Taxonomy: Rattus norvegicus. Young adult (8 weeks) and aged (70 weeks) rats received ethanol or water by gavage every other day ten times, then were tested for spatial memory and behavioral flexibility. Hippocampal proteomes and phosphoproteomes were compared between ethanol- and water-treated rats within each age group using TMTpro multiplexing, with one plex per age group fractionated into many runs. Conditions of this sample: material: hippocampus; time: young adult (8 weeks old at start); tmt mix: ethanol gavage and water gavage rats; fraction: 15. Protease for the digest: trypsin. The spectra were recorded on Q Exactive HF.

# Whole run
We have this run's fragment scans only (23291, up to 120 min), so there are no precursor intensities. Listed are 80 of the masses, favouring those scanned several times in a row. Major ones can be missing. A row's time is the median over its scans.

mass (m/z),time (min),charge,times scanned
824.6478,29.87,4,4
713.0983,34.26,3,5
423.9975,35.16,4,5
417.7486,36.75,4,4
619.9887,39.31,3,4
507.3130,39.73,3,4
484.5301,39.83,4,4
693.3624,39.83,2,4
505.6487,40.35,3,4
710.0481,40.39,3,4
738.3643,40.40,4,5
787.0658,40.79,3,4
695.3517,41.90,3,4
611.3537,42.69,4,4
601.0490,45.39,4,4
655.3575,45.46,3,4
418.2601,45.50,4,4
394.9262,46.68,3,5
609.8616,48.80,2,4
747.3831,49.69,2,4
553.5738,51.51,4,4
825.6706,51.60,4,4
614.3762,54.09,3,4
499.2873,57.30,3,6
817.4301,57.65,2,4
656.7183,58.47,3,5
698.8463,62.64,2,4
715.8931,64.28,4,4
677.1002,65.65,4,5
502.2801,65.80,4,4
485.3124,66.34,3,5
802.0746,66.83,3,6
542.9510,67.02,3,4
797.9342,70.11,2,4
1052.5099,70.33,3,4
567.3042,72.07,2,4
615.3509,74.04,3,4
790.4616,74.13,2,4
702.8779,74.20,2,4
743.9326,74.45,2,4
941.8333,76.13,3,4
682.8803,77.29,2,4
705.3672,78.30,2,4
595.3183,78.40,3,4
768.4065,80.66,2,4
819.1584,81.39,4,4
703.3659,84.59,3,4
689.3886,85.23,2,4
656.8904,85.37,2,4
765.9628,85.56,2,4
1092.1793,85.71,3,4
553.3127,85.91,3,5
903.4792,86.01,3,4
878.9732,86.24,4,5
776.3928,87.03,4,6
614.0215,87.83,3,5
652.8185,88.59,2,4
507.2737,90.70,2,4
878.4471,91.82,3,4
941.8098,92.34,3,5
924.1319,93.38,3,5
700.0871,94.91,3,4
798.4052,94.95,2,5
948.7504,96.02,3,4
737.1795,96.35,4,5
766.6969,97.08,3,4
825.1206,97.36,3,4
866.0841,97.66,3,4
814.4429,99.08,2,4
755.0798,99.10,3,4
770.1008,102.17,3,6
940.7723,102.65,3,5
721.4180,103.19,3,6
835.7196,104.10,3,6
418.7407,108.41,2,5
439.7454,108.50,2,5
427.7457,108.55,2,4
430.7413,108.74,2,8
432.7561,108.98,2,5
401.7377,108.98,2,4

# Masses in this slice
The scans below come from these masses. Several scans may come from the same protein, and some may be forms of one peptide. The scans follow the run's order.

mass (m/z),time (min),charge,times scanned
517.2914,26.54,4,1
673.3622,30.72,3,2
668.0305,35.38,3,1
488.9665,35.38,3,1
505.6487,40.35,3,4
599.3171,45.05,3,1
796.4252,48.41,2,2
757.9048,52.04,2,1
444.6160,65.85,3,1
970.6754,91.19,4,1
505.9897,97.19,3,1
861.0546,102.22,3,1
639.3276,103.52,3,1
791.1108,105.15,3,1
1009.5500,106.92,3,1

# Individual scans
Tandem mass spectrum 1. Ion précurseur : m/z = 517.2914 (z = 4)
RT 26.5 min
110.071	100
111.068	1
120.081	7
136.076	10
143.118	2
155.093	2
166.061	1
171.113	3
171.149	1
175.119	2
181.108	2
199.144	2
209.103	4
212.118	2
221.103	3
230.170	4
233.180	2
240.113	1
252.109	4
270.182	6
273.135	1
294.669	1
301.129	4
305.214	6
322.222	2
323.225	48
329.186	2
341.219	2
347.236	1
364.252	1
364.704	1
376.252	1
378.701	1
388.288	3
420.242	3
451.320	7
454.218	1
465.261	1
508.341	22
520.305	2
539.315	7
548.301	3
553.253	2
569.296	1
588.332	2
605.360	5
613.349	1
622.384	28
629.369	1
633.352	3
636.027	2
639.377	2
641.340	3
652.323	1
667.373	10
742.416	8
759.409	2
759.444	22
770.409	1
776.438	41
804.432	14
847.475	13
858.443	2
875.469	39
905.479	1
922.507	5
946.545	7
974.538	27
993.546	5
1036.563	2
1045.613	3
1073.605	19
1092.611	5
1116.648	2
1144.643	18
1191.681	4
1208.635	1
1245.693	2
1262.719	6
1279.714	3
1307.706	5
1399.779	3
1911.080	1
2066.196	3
Match: (tmtpro)-FSQHAVVAYHNGK(tmtpro)
Match probability: 0.99
Fragment matches: 110.07 imm H; 776.44 a4; 875.47 b5; 622.38 y3; 974.54 b6; 759.44 y4; 508.34 y2; 1073.61 b7; 1144.64 b8; 804.43 b4; 847.48 a5; 667.37 b3; 136.08 imm Y; 742.42 y4-NH3; 120.08 imm F; 539.32 b2; 946.55 a6; 451.32 y1; 1262.72 y9; 270.18 AVV internal; 305.21 intact tag; 1307.71 b9; 922.51 y5; 993.55 y6; 1092.61 y7; 605.36 y3-NH3; 252.11 HN internal; 301.13 YH internal; 1191.68 y8; 209.10 HA internal; 1045.61 a7; 1279.71 a9; 171.11 AV internal; 1399.78 y10; 341.22 AVVA internal; 1116.65 a8; 858.44 b5-NH3; 1245.69 y9-NH3; 199.14 VV internal; 639.38 a3; 181.11 HA-CO internal; 143.12 AV-CO internal; 171.15 VV-CO internal; 905.48 y5-NH3; 273.14 YH-CO internal

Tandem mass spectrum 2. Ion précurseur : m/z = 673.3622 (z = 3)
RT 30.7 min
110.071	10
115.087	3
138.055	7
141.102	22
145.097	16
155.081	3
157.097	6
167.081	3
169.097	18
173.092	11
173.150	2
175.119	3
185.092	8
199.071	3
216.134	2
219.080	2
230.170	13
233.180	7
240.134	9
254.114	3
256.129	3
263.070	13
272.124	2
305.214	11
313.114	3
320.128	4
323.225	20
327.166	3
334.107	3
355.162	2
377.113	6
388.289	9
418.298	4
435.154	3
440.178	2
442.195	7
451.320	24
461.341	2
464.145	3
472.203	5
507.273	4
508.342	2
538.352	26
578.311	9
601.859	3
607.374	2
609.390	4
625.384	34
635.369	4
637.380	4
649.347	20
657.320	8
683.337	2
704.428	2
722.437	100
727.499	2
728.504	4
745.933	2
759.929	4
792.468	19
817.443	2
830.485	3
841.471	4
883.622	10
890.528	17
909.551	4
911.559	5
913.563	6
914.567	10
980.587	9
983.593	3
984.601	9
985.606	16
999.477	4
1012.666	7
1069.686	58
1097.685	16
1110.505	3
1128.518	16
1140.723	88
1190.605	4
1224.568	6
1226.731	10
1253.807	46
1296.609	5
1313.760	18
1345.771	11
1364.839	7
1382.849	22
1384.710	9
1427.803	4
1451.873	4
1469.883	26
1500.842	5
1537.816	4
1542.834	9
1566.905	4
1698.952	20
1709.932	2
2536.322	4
Match: TAM(ox)DNSEIAGEK(tmtpro)K(tmtpro)
Match probability: 0.99
Fragment matches: 1140.72 y5; 1069.69 y4; 1253.81 y6; 1469.88 y8; 451.32 y1; 1382.85 y7; 1698.95 y10; 792.47 y9^2; 145.10 a2; 173.09 b2; 305.21 intact tag; 883.62 y2; 1364.84 y7-H2O; 1012.67 y3; 377.11 M(ox)DN internal; 1451.87 y8-H2O; 320.13 b3; 841.47 y10-NH3^2; 1566.91 y9-NH3; 256.13 b3-CH4SO; 464.15 M(ox)DNS internal; 435.15 b4; 334.11 AM(ox)D internal; 155.08 b2-H2O

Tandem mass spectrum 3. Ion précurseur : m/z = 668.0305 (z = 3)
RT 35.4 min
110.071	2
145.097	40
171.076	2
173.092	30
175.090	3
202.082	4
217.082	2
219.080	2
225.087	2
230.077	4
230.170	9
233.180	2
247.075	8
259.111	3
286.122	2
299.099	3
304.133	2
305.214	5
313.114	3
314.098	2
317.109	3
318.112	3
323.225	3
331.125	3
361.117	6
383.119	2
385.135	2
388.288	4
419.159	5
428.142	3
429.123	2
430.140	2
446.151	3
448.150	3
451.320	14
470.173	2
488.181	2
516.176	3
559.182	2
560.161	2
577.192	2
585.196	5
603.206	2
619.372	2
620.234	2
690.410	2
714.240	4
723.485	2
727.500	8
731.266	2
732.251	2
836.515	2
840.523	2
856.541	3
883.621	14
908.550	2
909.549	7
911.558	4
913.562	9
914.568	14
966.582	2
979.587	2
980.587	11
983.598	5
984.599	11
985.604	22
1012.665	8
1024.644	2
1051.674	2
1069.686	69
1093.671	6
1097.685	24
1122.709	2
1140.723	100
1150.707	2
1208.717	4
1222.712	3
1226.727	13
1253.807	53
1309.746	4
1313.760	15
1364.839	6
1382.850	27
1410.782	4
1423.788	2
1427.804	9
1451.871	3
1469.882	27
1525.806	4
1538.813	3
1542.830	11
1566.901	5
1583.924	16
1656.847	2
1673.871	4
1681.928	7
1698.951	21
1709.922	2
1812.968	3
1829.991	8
Relative to scan 2, the neutral mass is about 16.00 Da lighter. The peaks in common include scan 2's y2, y3, y4, y5, y6, y7, y8 and y10. Shifted by that mass: that scan's b3 to 304.13, b4 to 419.16.
Match: TAMDNSEIAGEK(tmtpro)K(tmtpro)
Match probability: 0.99
Fragment matches: 1140.72 y5; 1069.69 y4; 1253.81 y6; 145.10 a2; 173.09 b2; 1382.85 y7; 1469.88 y8; 1698.95 y10; 1583.92 y9; 451.32 y1; 883.62 y2; 1012.67 y3; 1829.99 y11; 247.08 MD internal; 1681.93 y10-NH3; 1364.84 y7-H2O; 361.12 MDN internal; 1566.90 y9-NH3; 419.16 b4; 305.21 intact tag; 202.08 NS internal; 230.08 DN internal; 1812.97 y11-NH3; 318.11 AMD internal; 331.13 NSE internal; 1451.87 y8-H2O; 299.10 DNS-H2O internal; 516.18 b5-NH3; 446.15 DNSE internal; 448.15 MDNS internal; 313.11 NSE-H2O internal; 317.11 DNS internal; 603.21 b6-NH3; 732.25 b7-NH3; 217.08 SE internal; 690.41 AGEK(tmtpro) internal; 304.13 b3; 619.37 GEK(tmtpro) internal; 1122.71 y5-H2O; 620.23 b6; 1051.67 y4-H2O; 286.12 b3-H2O; 731.27 b7-H2O; 219.08 MD-CO internal

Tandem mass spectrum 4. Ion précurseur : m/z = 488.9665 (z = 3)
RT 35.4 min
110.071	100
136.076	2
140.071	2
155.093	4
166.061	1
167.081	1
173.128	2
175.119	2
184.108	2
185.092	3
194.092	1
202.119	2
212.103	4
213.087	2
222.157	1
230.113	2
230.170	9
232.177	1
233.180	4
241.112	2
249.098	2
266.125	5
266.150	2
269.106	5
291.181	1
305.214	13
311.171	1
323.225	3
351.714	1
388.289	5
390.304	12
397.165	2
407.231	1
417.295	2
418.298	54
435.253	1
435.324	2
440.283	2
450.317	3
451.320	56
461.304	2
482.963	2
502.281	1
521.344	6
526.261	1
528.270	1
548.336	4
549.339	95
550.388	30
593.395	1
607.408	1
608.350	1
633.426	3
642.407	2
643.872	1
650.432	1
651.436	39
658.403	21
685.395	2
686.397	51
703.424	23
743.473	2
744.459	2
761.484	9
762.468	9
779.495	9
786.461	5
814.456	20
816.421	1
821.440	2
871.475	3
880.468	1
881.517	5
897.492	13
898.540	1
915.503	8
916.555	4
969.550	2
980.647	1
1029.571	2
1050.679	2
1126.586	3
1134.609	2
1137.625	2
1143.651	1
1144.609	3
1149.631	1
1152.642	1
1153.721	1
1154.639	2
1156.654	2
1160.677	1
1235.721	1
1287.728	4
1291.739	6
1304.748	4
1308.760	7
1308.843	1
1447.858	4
Match: (tmtpro)-IMHQTVK(tmtpro)
Match probability: 0.99
Fragment matches: 110.07 imm H; 549.34 b2; 451.32 y1; 418.30 b1; 686.40 b3; 651.44 y3; 550.39 y2; 658.40 a3; 814.46 b4; 897.49 b5-H2O; 305.21 intact tag; 390.30 a1; 762.47 y4-NH3; 761.48 y4-H2O; 779.50 y4; 915.50 b5; 521.34 a2; 786.46 a4; 266.13 HQ internal; 269.11 MH internal; 212.10 QT-H2O internal; 916.56 y5; 633.43 y3-H2O; 230.11 QT internal; 397.17 MHQ internal; 241.11 MH-CO internal; 202.12 QT-CO internal; 482.96 prec-H2O^3; 898.54 y5-H2O

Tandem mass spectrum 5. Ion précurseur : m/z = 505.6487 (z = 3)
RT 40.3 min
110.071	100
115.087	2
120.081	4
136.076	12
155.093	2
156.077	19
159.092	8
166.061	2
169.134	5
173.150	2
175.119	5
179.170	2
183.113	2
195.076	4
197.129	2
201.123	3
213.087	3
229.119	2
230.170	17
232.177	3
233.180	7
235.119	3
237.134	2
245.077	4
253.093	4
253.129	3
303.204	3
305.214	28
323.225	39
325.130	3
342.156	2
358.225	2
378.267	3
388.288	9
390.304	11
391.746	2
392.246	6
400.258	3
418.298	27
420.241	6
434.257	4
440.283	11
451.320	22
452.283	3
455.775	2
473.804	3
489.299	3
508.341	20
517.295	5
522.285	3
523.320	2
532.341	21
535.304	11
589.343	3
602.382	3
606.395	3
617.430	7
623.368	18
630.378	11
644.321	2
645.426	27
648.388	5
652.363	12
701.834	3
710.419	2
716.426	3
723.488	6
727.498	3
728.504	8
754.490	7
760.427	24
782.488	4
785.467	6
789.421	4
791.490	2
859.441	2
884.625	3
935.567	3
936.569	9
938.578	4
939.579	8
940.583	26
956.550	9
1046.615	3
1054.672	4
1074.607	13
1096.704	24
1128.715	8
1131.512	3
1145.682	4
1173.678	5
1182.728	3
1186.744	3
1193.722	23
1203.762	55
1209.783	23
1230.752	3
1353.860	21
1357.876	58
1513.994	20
Match: (tmtpro)-LNLHQPGK(tmtpro)
Match probability: 0.99
Fragment matches: 110.07 imm H; 305.21 intact tag; 645.43 b3; 418.30 b1; 451.32 y1; 532.34 b2; 508.34 y2; 390.30 a1; 754.49 a4; 617.43 a3; 782.49 b4; 303.20 y3^2; 716.43 y4-NH3; 1046.62 b7-H2O; 391.75 b4^2; 455.78 b5^2

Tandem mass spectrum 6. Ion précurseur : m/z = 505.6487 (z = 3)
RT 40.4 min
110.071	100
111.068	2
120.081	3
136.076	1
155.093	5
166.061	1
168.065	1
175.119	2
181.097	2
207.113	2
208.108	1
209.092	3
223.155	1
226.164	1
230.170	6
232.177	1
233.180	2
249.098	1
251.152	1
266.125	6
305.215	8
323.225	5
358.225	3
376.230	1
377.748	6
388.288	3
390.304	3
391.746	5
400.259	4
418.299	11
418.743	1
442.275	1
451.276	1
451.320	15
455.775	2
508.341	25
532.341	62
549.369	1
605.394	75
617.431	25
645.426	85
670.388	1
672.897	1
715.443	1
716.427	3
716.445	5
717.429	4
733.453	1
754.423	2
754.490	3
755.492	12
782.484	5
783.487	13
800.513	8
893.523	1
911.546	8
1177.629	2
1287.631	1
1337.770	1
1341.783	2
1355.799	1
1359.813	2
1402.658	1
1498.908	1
Same precursor as scan 5 and at about the same time. Shared peaks include that scan's b1, b2, b3, b4, b4^2, b5^2, y1 and y2.
Match: (tmtpro)-LNLHQPGK(tmtpro)
Match probability: 0.99
Fragment matches: 110.07 imm H; 645.43 b3; 605.39 y3; 532.34 b2; 617.43 a3; 508.34 y2; 451.32 y1; 418.30 b1; 305.22 intact tag; 266.13 HQ internal; 391.75 b4^2; 782.48 b4; 754.49 a4; 716.43 y4-NH3; 390.30 a1; 455.78 b5^2; 733.45 y4; 251.15 LH internal; 893.52 b5-NH3; 226.16 y1^2; 715.44 y4-H2O; 223.16 LH-CO internal

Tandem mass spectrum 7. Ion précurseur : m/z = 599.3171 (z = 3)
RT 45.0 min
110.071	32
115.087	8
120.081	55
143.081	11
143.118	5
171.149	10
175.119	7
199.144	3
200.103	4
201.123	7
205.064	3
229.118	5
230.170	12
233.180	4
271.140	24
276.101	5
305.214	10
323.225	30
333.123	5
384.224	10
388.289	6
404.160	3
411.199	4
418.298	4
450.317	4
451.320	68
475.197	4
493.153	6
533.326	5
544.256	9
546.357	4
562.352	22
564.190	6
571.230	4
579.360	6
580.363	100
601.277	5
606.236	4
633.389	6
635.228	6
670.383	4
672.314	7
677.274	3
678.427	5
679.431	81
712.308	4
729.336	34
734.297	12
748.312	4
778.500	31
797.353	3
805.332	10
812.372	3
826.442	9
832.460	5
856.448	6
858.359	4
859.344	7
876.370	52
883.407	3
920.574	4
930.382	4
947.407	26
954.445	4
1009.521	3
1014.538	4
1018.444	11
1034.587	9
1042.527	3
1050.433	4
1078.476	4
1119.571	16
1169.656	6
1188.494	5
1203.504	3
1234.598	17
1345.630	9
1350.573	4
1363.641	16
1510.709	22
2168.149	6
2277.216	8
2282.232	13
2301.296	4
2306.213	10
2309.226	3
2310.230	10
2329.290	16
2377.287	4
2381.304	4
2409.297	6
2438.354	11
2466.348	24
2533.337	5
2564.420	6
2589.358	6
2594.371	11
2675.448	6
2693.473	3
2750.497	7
Match: AAQLC(cam)GAGM(ox)AAVVEK(tmtpro)
Match probability: 0.99
Fragment matches: 580.36 y2; 679.43 y3; 451.32 y1; 876.37 b9; 729.34 b8; 778.50 y4; 947.41 b10; 271.14 b3; 562.35 y2-H2O; 1018.44 b11; 143.08 b2; 305.21 intact tag; 384.22 b4; 171.15 VV-CO internal; 1345.63 b14; 544.26 b5; 115.09 a2; 859.34 b9-NH3; 201.12 VE-CO internal; 672.31 b7; 229.12 VE internal; 333.12 GAGM(ox) internal; 276.10 AGM(ox) internal; 601.28 b6; 712.31 b8-NH3; 954.45 b11-CH4SO; 200.10 AQ internal; 858.36 b9-H2O; 920.57 y6; 930.38 b10-NH3; 205.06 GM(ox) internal; 883.41 b10-CH4SO; 199.14 VV internal; 812.37 b9-CH4SO

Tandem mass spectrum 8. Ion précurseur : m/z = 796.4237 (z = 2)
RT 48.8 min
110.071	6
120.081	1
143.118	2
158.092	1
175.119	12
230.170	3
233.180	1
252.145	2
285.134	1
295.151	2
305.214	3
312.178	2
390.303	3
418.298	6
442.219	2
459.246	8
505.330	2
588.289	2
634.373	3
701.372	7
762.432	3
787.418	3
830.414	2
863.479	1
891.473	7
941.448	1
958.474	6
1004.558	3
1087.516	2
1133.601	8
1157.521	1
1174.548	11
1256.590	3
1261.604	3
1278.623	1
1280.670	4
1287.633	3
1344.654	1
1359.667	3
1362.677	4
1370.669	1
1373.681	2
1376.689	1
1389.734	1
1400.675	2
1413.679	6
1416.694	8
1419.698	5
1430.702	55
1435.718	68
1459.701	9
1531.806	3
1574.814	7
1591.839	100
Match: (tmtpro)-LSEQELEFHR
Match probability: 0.99
Fragment matches: 1591.84 prec; 175.12 y1; 1174.55 y9; 1133.60 b7; 459.25 y3; 701.37 y5; 891.47 b5; 418.30 b1; 958.47 y7; 110.07 imm H; 1280.67 b8; 1004.56 b6; 305.21 intact tag; 390.30 a1; 787.42 prec-H2O^2; 762.43 b4; 634.37 b3; 312.18 y2; 1087.52 y8; 295.15 y2-NH3; 830.41 y6; 505.33 b2; 442.22 y3-NH3; 588.29 y4; 941.45 y7-NH3; 158.09 y1-NH3; 1157.52 y9-NH3; 863.48 a5; 120.08 imm F

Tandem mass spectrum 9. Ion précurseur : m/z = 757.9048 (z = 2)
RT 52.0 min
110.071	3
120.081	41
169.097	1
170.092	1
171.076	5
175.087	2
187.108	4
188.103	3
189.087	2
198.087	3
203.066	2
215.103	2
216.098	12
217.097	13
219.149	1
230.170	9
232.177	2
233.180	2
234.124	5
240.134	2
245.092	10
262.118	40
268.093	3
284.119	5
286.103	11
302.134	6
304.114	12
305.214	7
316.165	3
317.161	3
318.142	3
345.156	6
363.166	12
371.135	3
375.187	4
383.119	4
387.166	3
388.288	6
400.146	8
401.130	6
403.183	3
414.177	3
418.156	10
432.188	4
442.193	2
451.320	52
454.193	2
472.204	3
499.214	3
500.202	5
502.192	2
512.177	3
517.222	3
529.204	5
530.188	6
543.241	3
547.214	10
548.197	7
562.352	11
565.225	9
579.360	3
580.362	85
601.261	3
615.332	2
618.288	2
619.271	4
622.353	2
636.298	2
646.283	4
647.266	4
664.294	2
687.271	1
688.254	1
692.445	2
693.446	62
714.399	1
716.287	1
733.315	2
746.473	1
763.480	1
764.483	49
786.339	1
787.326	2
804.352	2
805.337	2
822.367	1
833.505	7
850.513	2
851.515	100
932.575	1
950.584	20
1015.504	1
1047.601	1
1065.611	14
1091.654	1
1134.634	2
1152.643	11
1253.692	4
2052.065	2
Match: FNTSDVSAIEK(tmtpro)
Match probability: 0.99
Fragment matches: 851.52 y5; 580.36 y2; 693.45 y3; 451.32 y1; 764.48 y4; 120.08 imm F; 262.12 b2; 950.58 y6; 1065.61 y7; 304.11 TSD internal; 363.17 b3; 216.10 NT internal; 1152.64 y8; 286.10 TSD-H2O internal; 562.35 y2-H2O; 547.21 b5-H2O; 418.16 NTSD internal; 245.09 b2-NH3; 565.23 b5; 548.20 b5-NH3; 305.21 intact tag; 833.51 y5-H2O; 302.13 SDV internal; 345.16 b3-H2O; 234.12 a2; 171.08 TS-H2O internal; 1253.69 y9; 647.27 b6-NH3; 187.11 VS internal; 432.19 b4-H2O; 646.28 b6-H2O; 188.10 NT-CO internal; 403.18 TSDV internal; 198.09 NT-H2O internal; 664.29 b6; 804.35 b8-H2O; 636.30 a6; 215.10 DV internal; 805.34 b8-NH3; 189.09 TS internal; 1134.63 y8-H2O; 203.07 SD internal; 733.32 b7-H2O; 932.58 y6-H2O; 746.47 y4-H2O; 1047.60 y7-H2O; 169.10 VS-H2O internal; 822.37 b8

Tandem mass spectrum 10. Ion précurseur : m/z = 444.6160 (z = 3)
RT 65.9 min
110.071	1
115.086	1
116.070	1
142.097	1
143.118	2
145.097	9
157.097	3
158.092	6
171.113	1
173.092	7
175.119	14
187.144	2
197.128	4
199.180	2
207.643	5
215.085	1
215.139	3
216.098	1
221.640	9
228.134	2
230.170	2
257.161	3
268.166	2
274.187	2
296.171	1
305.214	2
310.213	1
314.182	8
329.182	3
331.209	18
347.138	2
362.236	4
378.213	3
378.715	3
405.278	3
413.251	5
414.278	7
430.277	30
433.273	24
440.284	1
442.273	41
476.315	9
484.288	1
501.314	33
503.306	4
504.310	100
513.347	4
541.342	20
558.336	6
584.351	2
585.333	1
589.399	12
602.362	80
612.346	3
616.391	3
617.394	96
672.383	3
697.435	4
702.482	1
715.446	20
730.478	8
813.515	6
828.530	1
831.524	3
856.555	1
Match: (tmtpro)-GAALITAVGVR
Match probability: 0.99
Fragment matches: 504.31 b3; 617.39 b4; 602.36 y6; 501.31 y5; 430.28 y4; 433.27 b2; 715.45 y7; 331.21 y3; 175.12 y1; 589.40 a4; 476.32 a3; 145.10 TA-CO internal; 314.18 y3-NH3; 730.48 b5; 173.09 TA internal; 813.52 b6-H2O; 158.09 y1-NH3; 413.25 y4-NH3; 697.44 y7-H2O; 197.13 IT-H2O internal; 362.24 b1; 257.16 y2-NH3; 405.28 a2; 831.52 b6; 215.14 IT internal; 157.10 VG internal; 329.18 TAVG internal; 305.21 intact tag; 187.14 IT-CO internal; 143.12 AV-CO internal; 584.35 y6-H2O; 274.19 y2; 228.13 AVG internal; 484.29 y5-NH3; 585.33 y6-NH3; 828.53 y8; 171.11 AV internal; 702.48 a5

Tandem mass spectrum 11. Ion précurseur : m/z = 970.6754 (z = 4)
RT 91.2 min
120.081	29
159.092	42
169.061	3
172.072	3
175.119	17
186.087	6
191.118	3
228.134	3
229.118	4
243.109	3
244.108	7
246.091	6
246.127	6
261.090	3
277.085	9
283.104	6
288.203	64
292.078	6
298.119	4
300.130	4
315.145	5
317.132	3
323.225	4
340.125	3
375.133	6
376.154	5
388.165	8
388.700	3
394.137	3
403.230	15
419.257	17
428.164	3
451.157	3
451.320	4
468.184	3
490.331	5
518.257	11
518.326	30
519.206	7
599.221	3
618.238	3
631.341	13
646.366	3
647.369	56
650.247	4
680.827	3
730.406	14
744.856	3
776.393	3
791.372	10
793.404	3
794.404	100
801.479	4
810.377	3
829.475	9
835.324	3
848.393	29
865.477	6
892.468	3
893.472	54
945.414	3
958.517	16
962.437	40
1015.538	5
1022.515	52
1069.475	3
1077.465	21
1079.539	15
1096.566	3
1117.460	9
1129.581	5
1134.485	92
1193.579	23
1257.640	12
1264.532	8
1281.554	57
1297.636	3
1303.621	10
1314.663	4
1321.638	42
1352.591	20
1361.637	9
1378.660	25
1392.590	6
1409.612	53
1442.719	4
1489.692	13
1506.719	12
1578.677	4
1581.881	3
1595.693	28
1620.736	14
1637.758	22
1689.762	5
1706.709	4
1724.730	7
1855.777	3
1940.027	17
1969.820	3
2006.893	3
Match: (tmtpro)-NVEM(ox)VEGNQGQMC(cam)INMEWGAFGDNGC(cam)LDDIR
Match probability: 0.99
Fragment matches: 794.40 b4; 1134.49 y10; 288.20 y2; 1281.55 y11; 647.37 b3; 893.47 b5; 1409.61 y13; 1022.52 b6; 1321.64 b9; 159.09 imm W; 962.44 y8; 518.33 b2; 848.39 y7; 120.08 imm F; 1595.69 y14; 1378.66 b10; 1193.58 b8; 1637.76 b12; 1077.47 y9; 1352.59 y12; 175.12 y1; 419.26 b1; 958.52 b6-CH4SO; 403.23 y3; 1079.54 b7; 1620.74 b12-NH3; 730.41 b4-CH4SO; 1489.69 b11-NH3; 631.34 y5; 1257.64 b9-CH4SO; 1506.72 b11; 518.26 y4; 1303.62 b9-H2O; 791.37 y6; 829.48 b5-CH4SO; 277.09 EM(ox) internal; 1361.64 b10-NH3; 1117.46 y10-NH3; 1264.53 y11-NH3; 388.17 C(cam)IN internal; 1724.73 y15; 244.11 WG internal; 519.21 MC(cam)IN internal; 375.13 NME internal; 1392.59 y13-NH3; 865.48 a5; 246.09 NM internal; 186.09 QG internal; 292.08 MC(cam) internal; 1015.54 b7-CH4SO; 1129.58 b8-CH4SO; 315.15 WGA internal; 376.15 VEM(ox) internal; 490.33 a2; 1314.66 b10-CH4SO; 229.12 VE internal; 1706.71 y15-H2O; 1578.68 y14-NH3; 1442.72 b11-CH4SO; 300.13 GNQ internal; 1969.82 y17; 945.41 y8-NH3; 2006.89 b15-H2O; 776.39 b4-H2O; 261.09 ME internal; 228.13 IN internal; 172.07 GN internal; 1855.78 y16; 243.11 NQ internal

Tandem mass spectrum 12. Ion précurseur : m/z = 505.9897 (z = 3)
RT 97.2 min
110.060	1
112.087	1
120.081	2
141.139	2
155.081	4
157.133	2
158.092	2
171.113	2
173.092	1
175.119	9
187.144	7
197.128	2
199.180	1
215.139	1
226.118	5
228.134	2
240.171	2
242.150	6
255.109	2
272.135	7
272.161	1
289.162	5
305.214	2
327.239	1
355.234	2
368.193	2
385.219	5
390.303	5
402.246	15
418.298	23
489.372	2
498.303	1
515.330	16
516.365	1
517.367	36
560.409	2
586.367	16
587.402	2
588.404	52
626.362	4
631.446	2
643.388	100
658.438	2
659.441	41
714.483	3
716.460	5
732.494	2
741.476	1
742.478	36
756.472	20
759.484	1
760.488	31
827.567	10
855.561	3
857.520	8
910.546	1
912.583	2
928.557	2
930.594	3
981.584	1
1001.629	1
Match: (tmtpro)-LVAATLGAILNR
Match probability: 0.99
Fragment matches: 643.39 y6; 588.40 b3; 659.44 b4; 742.48 b5-H2O; 517.37 b2; 760.49 b5; 418.30 b1; 756.47 y7; 515.33 y4; 586.37 y5; 402.25 y3; 175.12 y1; 857.52 y8; 187.14 TL-CO internal; 272.14 y2-NH3; 242.15 VAA internal; 289.16 y2; 385.22 y3-NH3; 390.30 a1; 626.36 y6-NH3; 155.08 AT-H2O internal; 855.56 b6-H2O; 930.59 b7; 171.11 VA internal; 305.21 intact tag; 631.45 a4; 732.49 a5; 158.09 y1-NH3; 928.56 y9; 912.58 b7-H2O; 355.23 LGAI internal; 489.37 a2; 197.13 TL-H2O internal; 560.41 a3; 228.13 LN internal; 215.14 TL internal; 910.55 y9-H2O; 272.16 TLG internal; 498.30 y4-NH3; 981.58 y10-H2O; 173.09 AT internal; 1001.63 b8; 112.09 imm R-NH3

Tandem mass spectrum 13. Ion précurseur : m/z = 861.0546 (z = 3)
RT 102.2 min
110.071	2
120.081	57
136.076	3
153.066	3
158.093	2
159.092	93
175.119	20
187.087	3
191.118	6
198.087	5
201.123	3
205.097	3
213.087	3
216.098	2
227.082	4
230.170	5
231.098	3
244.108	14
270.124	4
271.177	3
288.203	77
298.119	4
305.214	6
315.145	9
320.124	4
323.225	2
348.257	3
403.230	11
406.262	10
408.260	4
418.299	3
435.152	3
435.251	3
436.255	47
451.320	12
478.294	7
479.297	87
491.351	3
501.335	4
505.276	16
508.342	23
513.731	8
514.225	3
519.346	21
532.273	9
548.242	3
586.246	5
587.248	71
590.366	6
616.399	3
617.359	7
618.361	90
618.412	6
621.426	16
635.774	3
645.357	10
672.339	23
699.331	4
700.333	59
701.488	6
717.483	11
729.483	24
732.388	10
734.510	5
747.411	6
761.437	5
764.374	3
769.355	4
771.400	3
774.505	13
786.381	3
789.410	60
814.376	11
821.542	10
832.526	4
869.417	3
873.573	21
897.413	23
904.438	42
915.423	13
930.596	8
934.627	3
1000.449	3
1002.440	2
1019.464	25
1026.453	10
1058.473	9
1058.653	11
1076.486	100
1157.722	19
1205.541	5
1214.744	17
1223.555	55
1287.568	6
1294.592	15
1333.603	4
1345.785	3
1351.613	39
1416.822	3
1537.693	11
Match: (tmtpro)-MC(triox)INTEWGAFGDDGSLEDIR
Match probability: 0.90
Fragment matches: 1076.49 y10; 159.09 imm W; 288.20 y2; 587.25 b2; 789.41 y7; 700.33 b3; 120.08 imm F; 1223.56 y11; 436.26 b1; 904.44 y8; 1351.61 y13; 1019.46 y9; 672.34 a3; 897.41 b5-H2O; 175.12 y1; 1294.59 y12; 244.11 WG internal; 915.42 b5; 1537.69 y14; 403.23 y3; 814.38 b4; 645.36 y5; 1026.45 b6-H2O; 732.39 y6; 315.15 WGA internal; 1058.47 y10-H2O; 532.27 y4; 305.21 intact tag; 1287.57 b8; 1205.54 y11-H2O; 198.09 NT-H2O internal; 769.36 y14^2; 1333.60 y13-H2O; 320.12 FGD internal; 408.26 a1; 786.38 a4; 271.18 y2-NH3; 771.40 y7-H2O; 205.10 FG internal; 231.10 TE internal; 213.09 TE-H2O internal; 201.12 SL internal; 435.15 FGDD internal; 216.10 NT internal; 1002.44 y9-NH3; 158.09 y1-NH3

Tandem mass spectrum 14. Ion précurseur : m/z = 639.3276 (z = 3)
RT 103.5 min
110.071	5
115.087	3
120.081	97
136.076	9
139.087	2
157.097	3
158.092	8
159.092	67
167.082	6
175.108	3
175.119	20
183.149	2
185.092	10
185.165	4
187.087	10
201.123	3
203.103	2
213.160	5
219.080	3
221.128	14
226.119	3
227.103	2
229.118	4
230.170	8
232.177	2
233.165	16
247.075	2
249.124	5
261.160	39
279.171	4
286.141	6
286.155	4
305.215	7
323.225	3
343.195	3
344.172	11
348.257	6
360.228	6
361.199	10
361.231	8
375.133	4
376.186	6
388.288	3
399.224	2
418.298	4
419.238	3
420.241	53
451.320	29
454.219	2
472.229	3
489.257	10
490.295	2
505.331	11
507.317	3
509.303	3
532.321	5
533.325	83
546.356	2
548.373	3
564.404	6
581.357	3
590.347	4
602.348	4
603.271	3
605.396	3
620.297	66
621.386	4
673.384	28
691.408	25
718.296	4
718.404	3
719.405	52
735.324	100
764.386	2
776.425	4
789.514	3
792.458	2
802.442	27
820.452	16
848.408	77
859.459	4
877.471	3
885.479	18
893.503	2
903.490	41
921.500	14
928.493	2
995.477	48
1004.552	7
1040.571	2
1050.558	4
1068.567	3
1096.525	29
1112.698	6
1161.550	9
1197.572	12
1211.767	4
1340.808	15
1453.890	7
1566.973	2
Match: (tmtpro)-DLWTTFIDMQWR
Match probability: 0.99
Fragment matches: 735.32 y5; 120.08 imm F; 533.33 b2; 848.41 y6; 159.09 imm W; 620.30 y4; 420.24 b1; 719.41 b3; 995.48 y7; 903.49 b5-H2O; 261.16 FI internal; 1096.53 y8; 802.44 b4-H2O; 691.41 a3; 175.12 y1; 233.17 FI-CO internal; 820.45 b4; 221.13 TF-CO internal; 921.50 b5; 1197.57 y9; 505.33 a2; 344.17 y2-NH3; 361.20 y2; 185.09 TT-H2O internal; 489.26 y3; 158.09 y1-NH3; 305.22 intact tag; 376.19 FID internal; 249.12 TF internal; 718.30 y5-NH3; 229.12 ID internal; 375.13 DMQ internal; 1050.56 b6-H2O; 201.12 ID-CO internal; 603.27 y4-NH3; 472.23 y3-NH3; 1068.57 b6; 219.08 DM-CO internal; 175.11 TT-CO internal; 203.10 TT internal; 792.46 a4; 247.08 DM internal; 893.50 a5; 1040.57 a6

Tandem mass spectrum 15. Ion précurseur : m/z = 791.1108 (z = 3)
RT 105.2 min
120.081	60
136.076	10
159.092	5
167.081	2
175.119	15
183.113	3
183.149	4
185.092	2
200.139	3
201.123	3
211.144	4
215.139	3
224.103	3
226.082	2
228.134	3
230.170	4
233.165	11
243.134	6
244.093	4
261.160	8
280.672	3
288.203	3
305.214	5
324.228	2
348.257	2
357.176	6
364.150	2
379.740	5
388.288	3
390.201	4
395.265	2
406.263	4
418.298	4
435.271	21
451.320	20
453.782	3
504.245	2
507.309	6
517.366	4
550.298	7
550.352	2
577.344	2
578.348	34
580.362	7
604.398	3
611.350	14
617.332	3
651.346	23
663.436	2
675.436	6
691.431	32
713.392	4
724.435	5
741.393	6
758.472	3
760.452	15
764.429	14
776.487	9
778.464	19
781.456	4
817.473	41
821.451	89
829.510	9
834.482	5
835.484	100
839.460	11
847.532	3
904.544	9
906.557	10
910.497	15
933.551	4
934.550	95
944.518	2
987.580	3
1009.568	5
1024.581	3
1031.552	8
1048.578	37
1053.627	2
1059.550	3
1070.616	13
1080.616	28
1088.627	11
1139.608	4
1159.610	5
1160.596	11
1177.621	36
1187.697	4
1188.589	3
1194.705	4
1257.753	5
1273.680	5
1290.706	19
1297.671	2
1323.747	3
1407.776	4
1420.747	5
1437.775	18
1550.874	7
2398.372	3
Match: (tmtpro)-TTALSGVFLENLGITDFIR
Match probability: 0.99
Fragment matches: 835.48 b6; 934.55 b7; 821.45 y7; 120.08 imm F; 817.47 b6-H2O; 1048.58 y9; 1177.62 y10; 578.35 b3; 691.43 b4; 651.35 y5; 435.27 y3; 1290.71 y11; 778.46 b5; 760.45 b5-H2O; 175.12 y1; 764.43 y6; 1160.60 y10-NH3; 233.17 FL-CO internal; 906.56 a7; 261.16 FL internal; 1031.55 y9-NH3; 1550.87 b12; 550.30 y4; 507.31 b2; 357.18 LEN internal; 243.13 LE internal; 1273.68 y11-NH3; 305.21 intact tag; 1159.61 y10-H2O; 1194.71 b9; 390.20 FLE internal; 244.09 EN internal; 406.26 b1; 228.13 NL internal; 288.20 y2; 200.14 NL-CO internal; 183.11 LS-H2O internal; 215.14 IT internal; 1323.75 b10; 201.12 LS internal; 226.08 EN-H2O internal; 550.35 a3; 504.25 FLEN internal; 364.15 TDF internal; 663.44 a4

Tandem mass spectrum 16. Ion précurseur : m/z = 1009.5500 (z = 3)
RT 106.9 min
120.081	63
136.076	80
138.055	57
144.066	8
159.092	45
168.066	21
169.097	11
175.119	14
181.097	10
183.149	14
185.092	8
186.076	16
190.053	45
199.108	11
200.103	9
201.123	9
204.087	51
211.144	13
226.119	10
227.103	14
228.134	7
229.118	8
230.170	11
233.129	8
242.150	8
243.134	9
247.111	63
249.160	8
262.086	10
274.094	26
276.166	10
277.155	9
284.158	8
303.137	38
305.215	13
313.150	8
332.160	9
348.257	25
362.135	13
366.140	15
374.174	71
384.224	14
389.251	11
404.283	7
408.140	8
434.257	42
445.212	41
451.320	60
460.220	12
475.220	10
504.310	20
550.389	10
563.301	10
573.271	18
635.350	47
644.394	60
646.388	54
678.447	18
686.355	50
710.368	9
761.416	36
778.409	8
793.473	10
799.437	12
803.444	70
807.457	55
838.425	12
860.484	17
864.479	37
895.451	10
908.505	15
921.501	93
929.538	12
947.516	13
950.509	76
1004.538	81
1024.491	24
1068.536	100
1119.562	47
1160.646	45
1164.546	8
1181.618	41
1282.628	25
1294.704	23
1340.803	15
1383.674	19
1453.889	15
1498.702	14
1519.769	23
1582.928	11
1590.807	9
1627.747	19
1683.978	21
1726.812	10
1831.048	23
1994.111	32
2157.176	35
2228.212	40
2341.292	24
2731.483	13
Match: (ac)-M(ox)IAAQLLAYYFTELK(tmtpro)DDQVK(tmtpro)
Match probability: 0.99
Fragment matches: 136.08 imm Y; 374.17 b3; 120.08 imm F; 451.32 y1; 686.36 b6; 190.05 b1; 445.21 b4; 2228.21 y13; 303.14 b2; 2157.18 y12; 1994.11 y11; 2341.29 y14; 1831.05 y10; 1683.98 y9; 573.27 b5; 678.45 y3; 908.51 y5; 1453.89 y7; 1340.80 y6; 384.22 IAAQ internal; 305.22 intact tag; 799.44 b7; 1582.93 y8; 793.47 y4; 550.39 y2

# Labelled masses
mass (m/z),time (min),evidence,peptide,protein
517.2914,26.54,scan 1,(tmtpro)-FSQHAVVAYHNGK(tmtpro),Kcnj10
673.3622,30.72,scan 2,TAM(ox)DNSEIAGEK(tmtpro)K(tmtpro),Immt
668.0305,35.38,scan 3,TAMDNSEIAGEK(tmtpro)K(tmtpro),Immt
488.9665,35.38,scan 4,(tmtpro)-IMHQTVK(tmtpro),Hk1
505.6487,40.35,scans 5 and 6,(tmtpro)-LNLHQPGK(tmtpro),Cntnap4
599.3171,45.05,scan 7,AAQLC(cam)GAGM(ox)AAVVEK(tmtpro),Hk1
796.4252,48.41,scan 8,(tmtpro)-LSEQELEFHR,Immt
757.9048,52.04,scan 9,FNTSDVSAIEK(tmtpro),Hk1
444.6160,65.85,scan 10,(tmtpro)-GAALITAVGVR,Hk1
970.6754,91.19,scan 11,(tmtpro)-NVEM(ox)VEGNQGQMC(cam)INMEWGAFGDNGC(cam)LDDIR,Hk1
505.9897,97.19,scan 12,(tmtpro)-LVAATLGAILNR,Hk1
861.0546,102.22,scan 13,(tmtpro)-MC(triox)INTEWGAFGDDGSLEDIR,Hk1
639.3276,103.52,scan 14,(tmtpro)-DLWTTFIDMQWR,Kcnj10
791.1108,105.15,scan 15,(tmtpro)-TTALSGVFLENLGITDFIR,Cntnap4
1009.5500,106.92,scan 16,(ac)-M(ox)IAAQLLAYYFTELK(tmtpro)DDQVK(tmtpro),Hk1

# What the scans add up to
- Scans 1 and 14: 2 peptides of ATP-sensitive inward rectifier potassium channel 10 (Kcnj10, P49655). These scans cover residues 54-65 and 181-193 of its 379 residues.
- Scans 2, 3 and 8: 2 peptides of MICOS complex subunit Mic60 (Immt, Q3KR86). These scans cover residues 210-222 and 469-478 of its 609 residues.
- Scans 4, 7, 9, 10, 11, 12, 13 and 16: 8 peptides of Hexokinase-1 (Hk1, P05708). These scans cover residues 1-20, 255-274, 334-344, 385-396, 692-722, 830-844, 874-880 and 900-910 of its 918 residues.
- Scans 5, 6 and 15: 2 peptides of Contactin associated protein family member 4 (Cntnap4, A0ABK0L7V6). These scans cover residues 466-473 and 859-877 of its 1395 residues.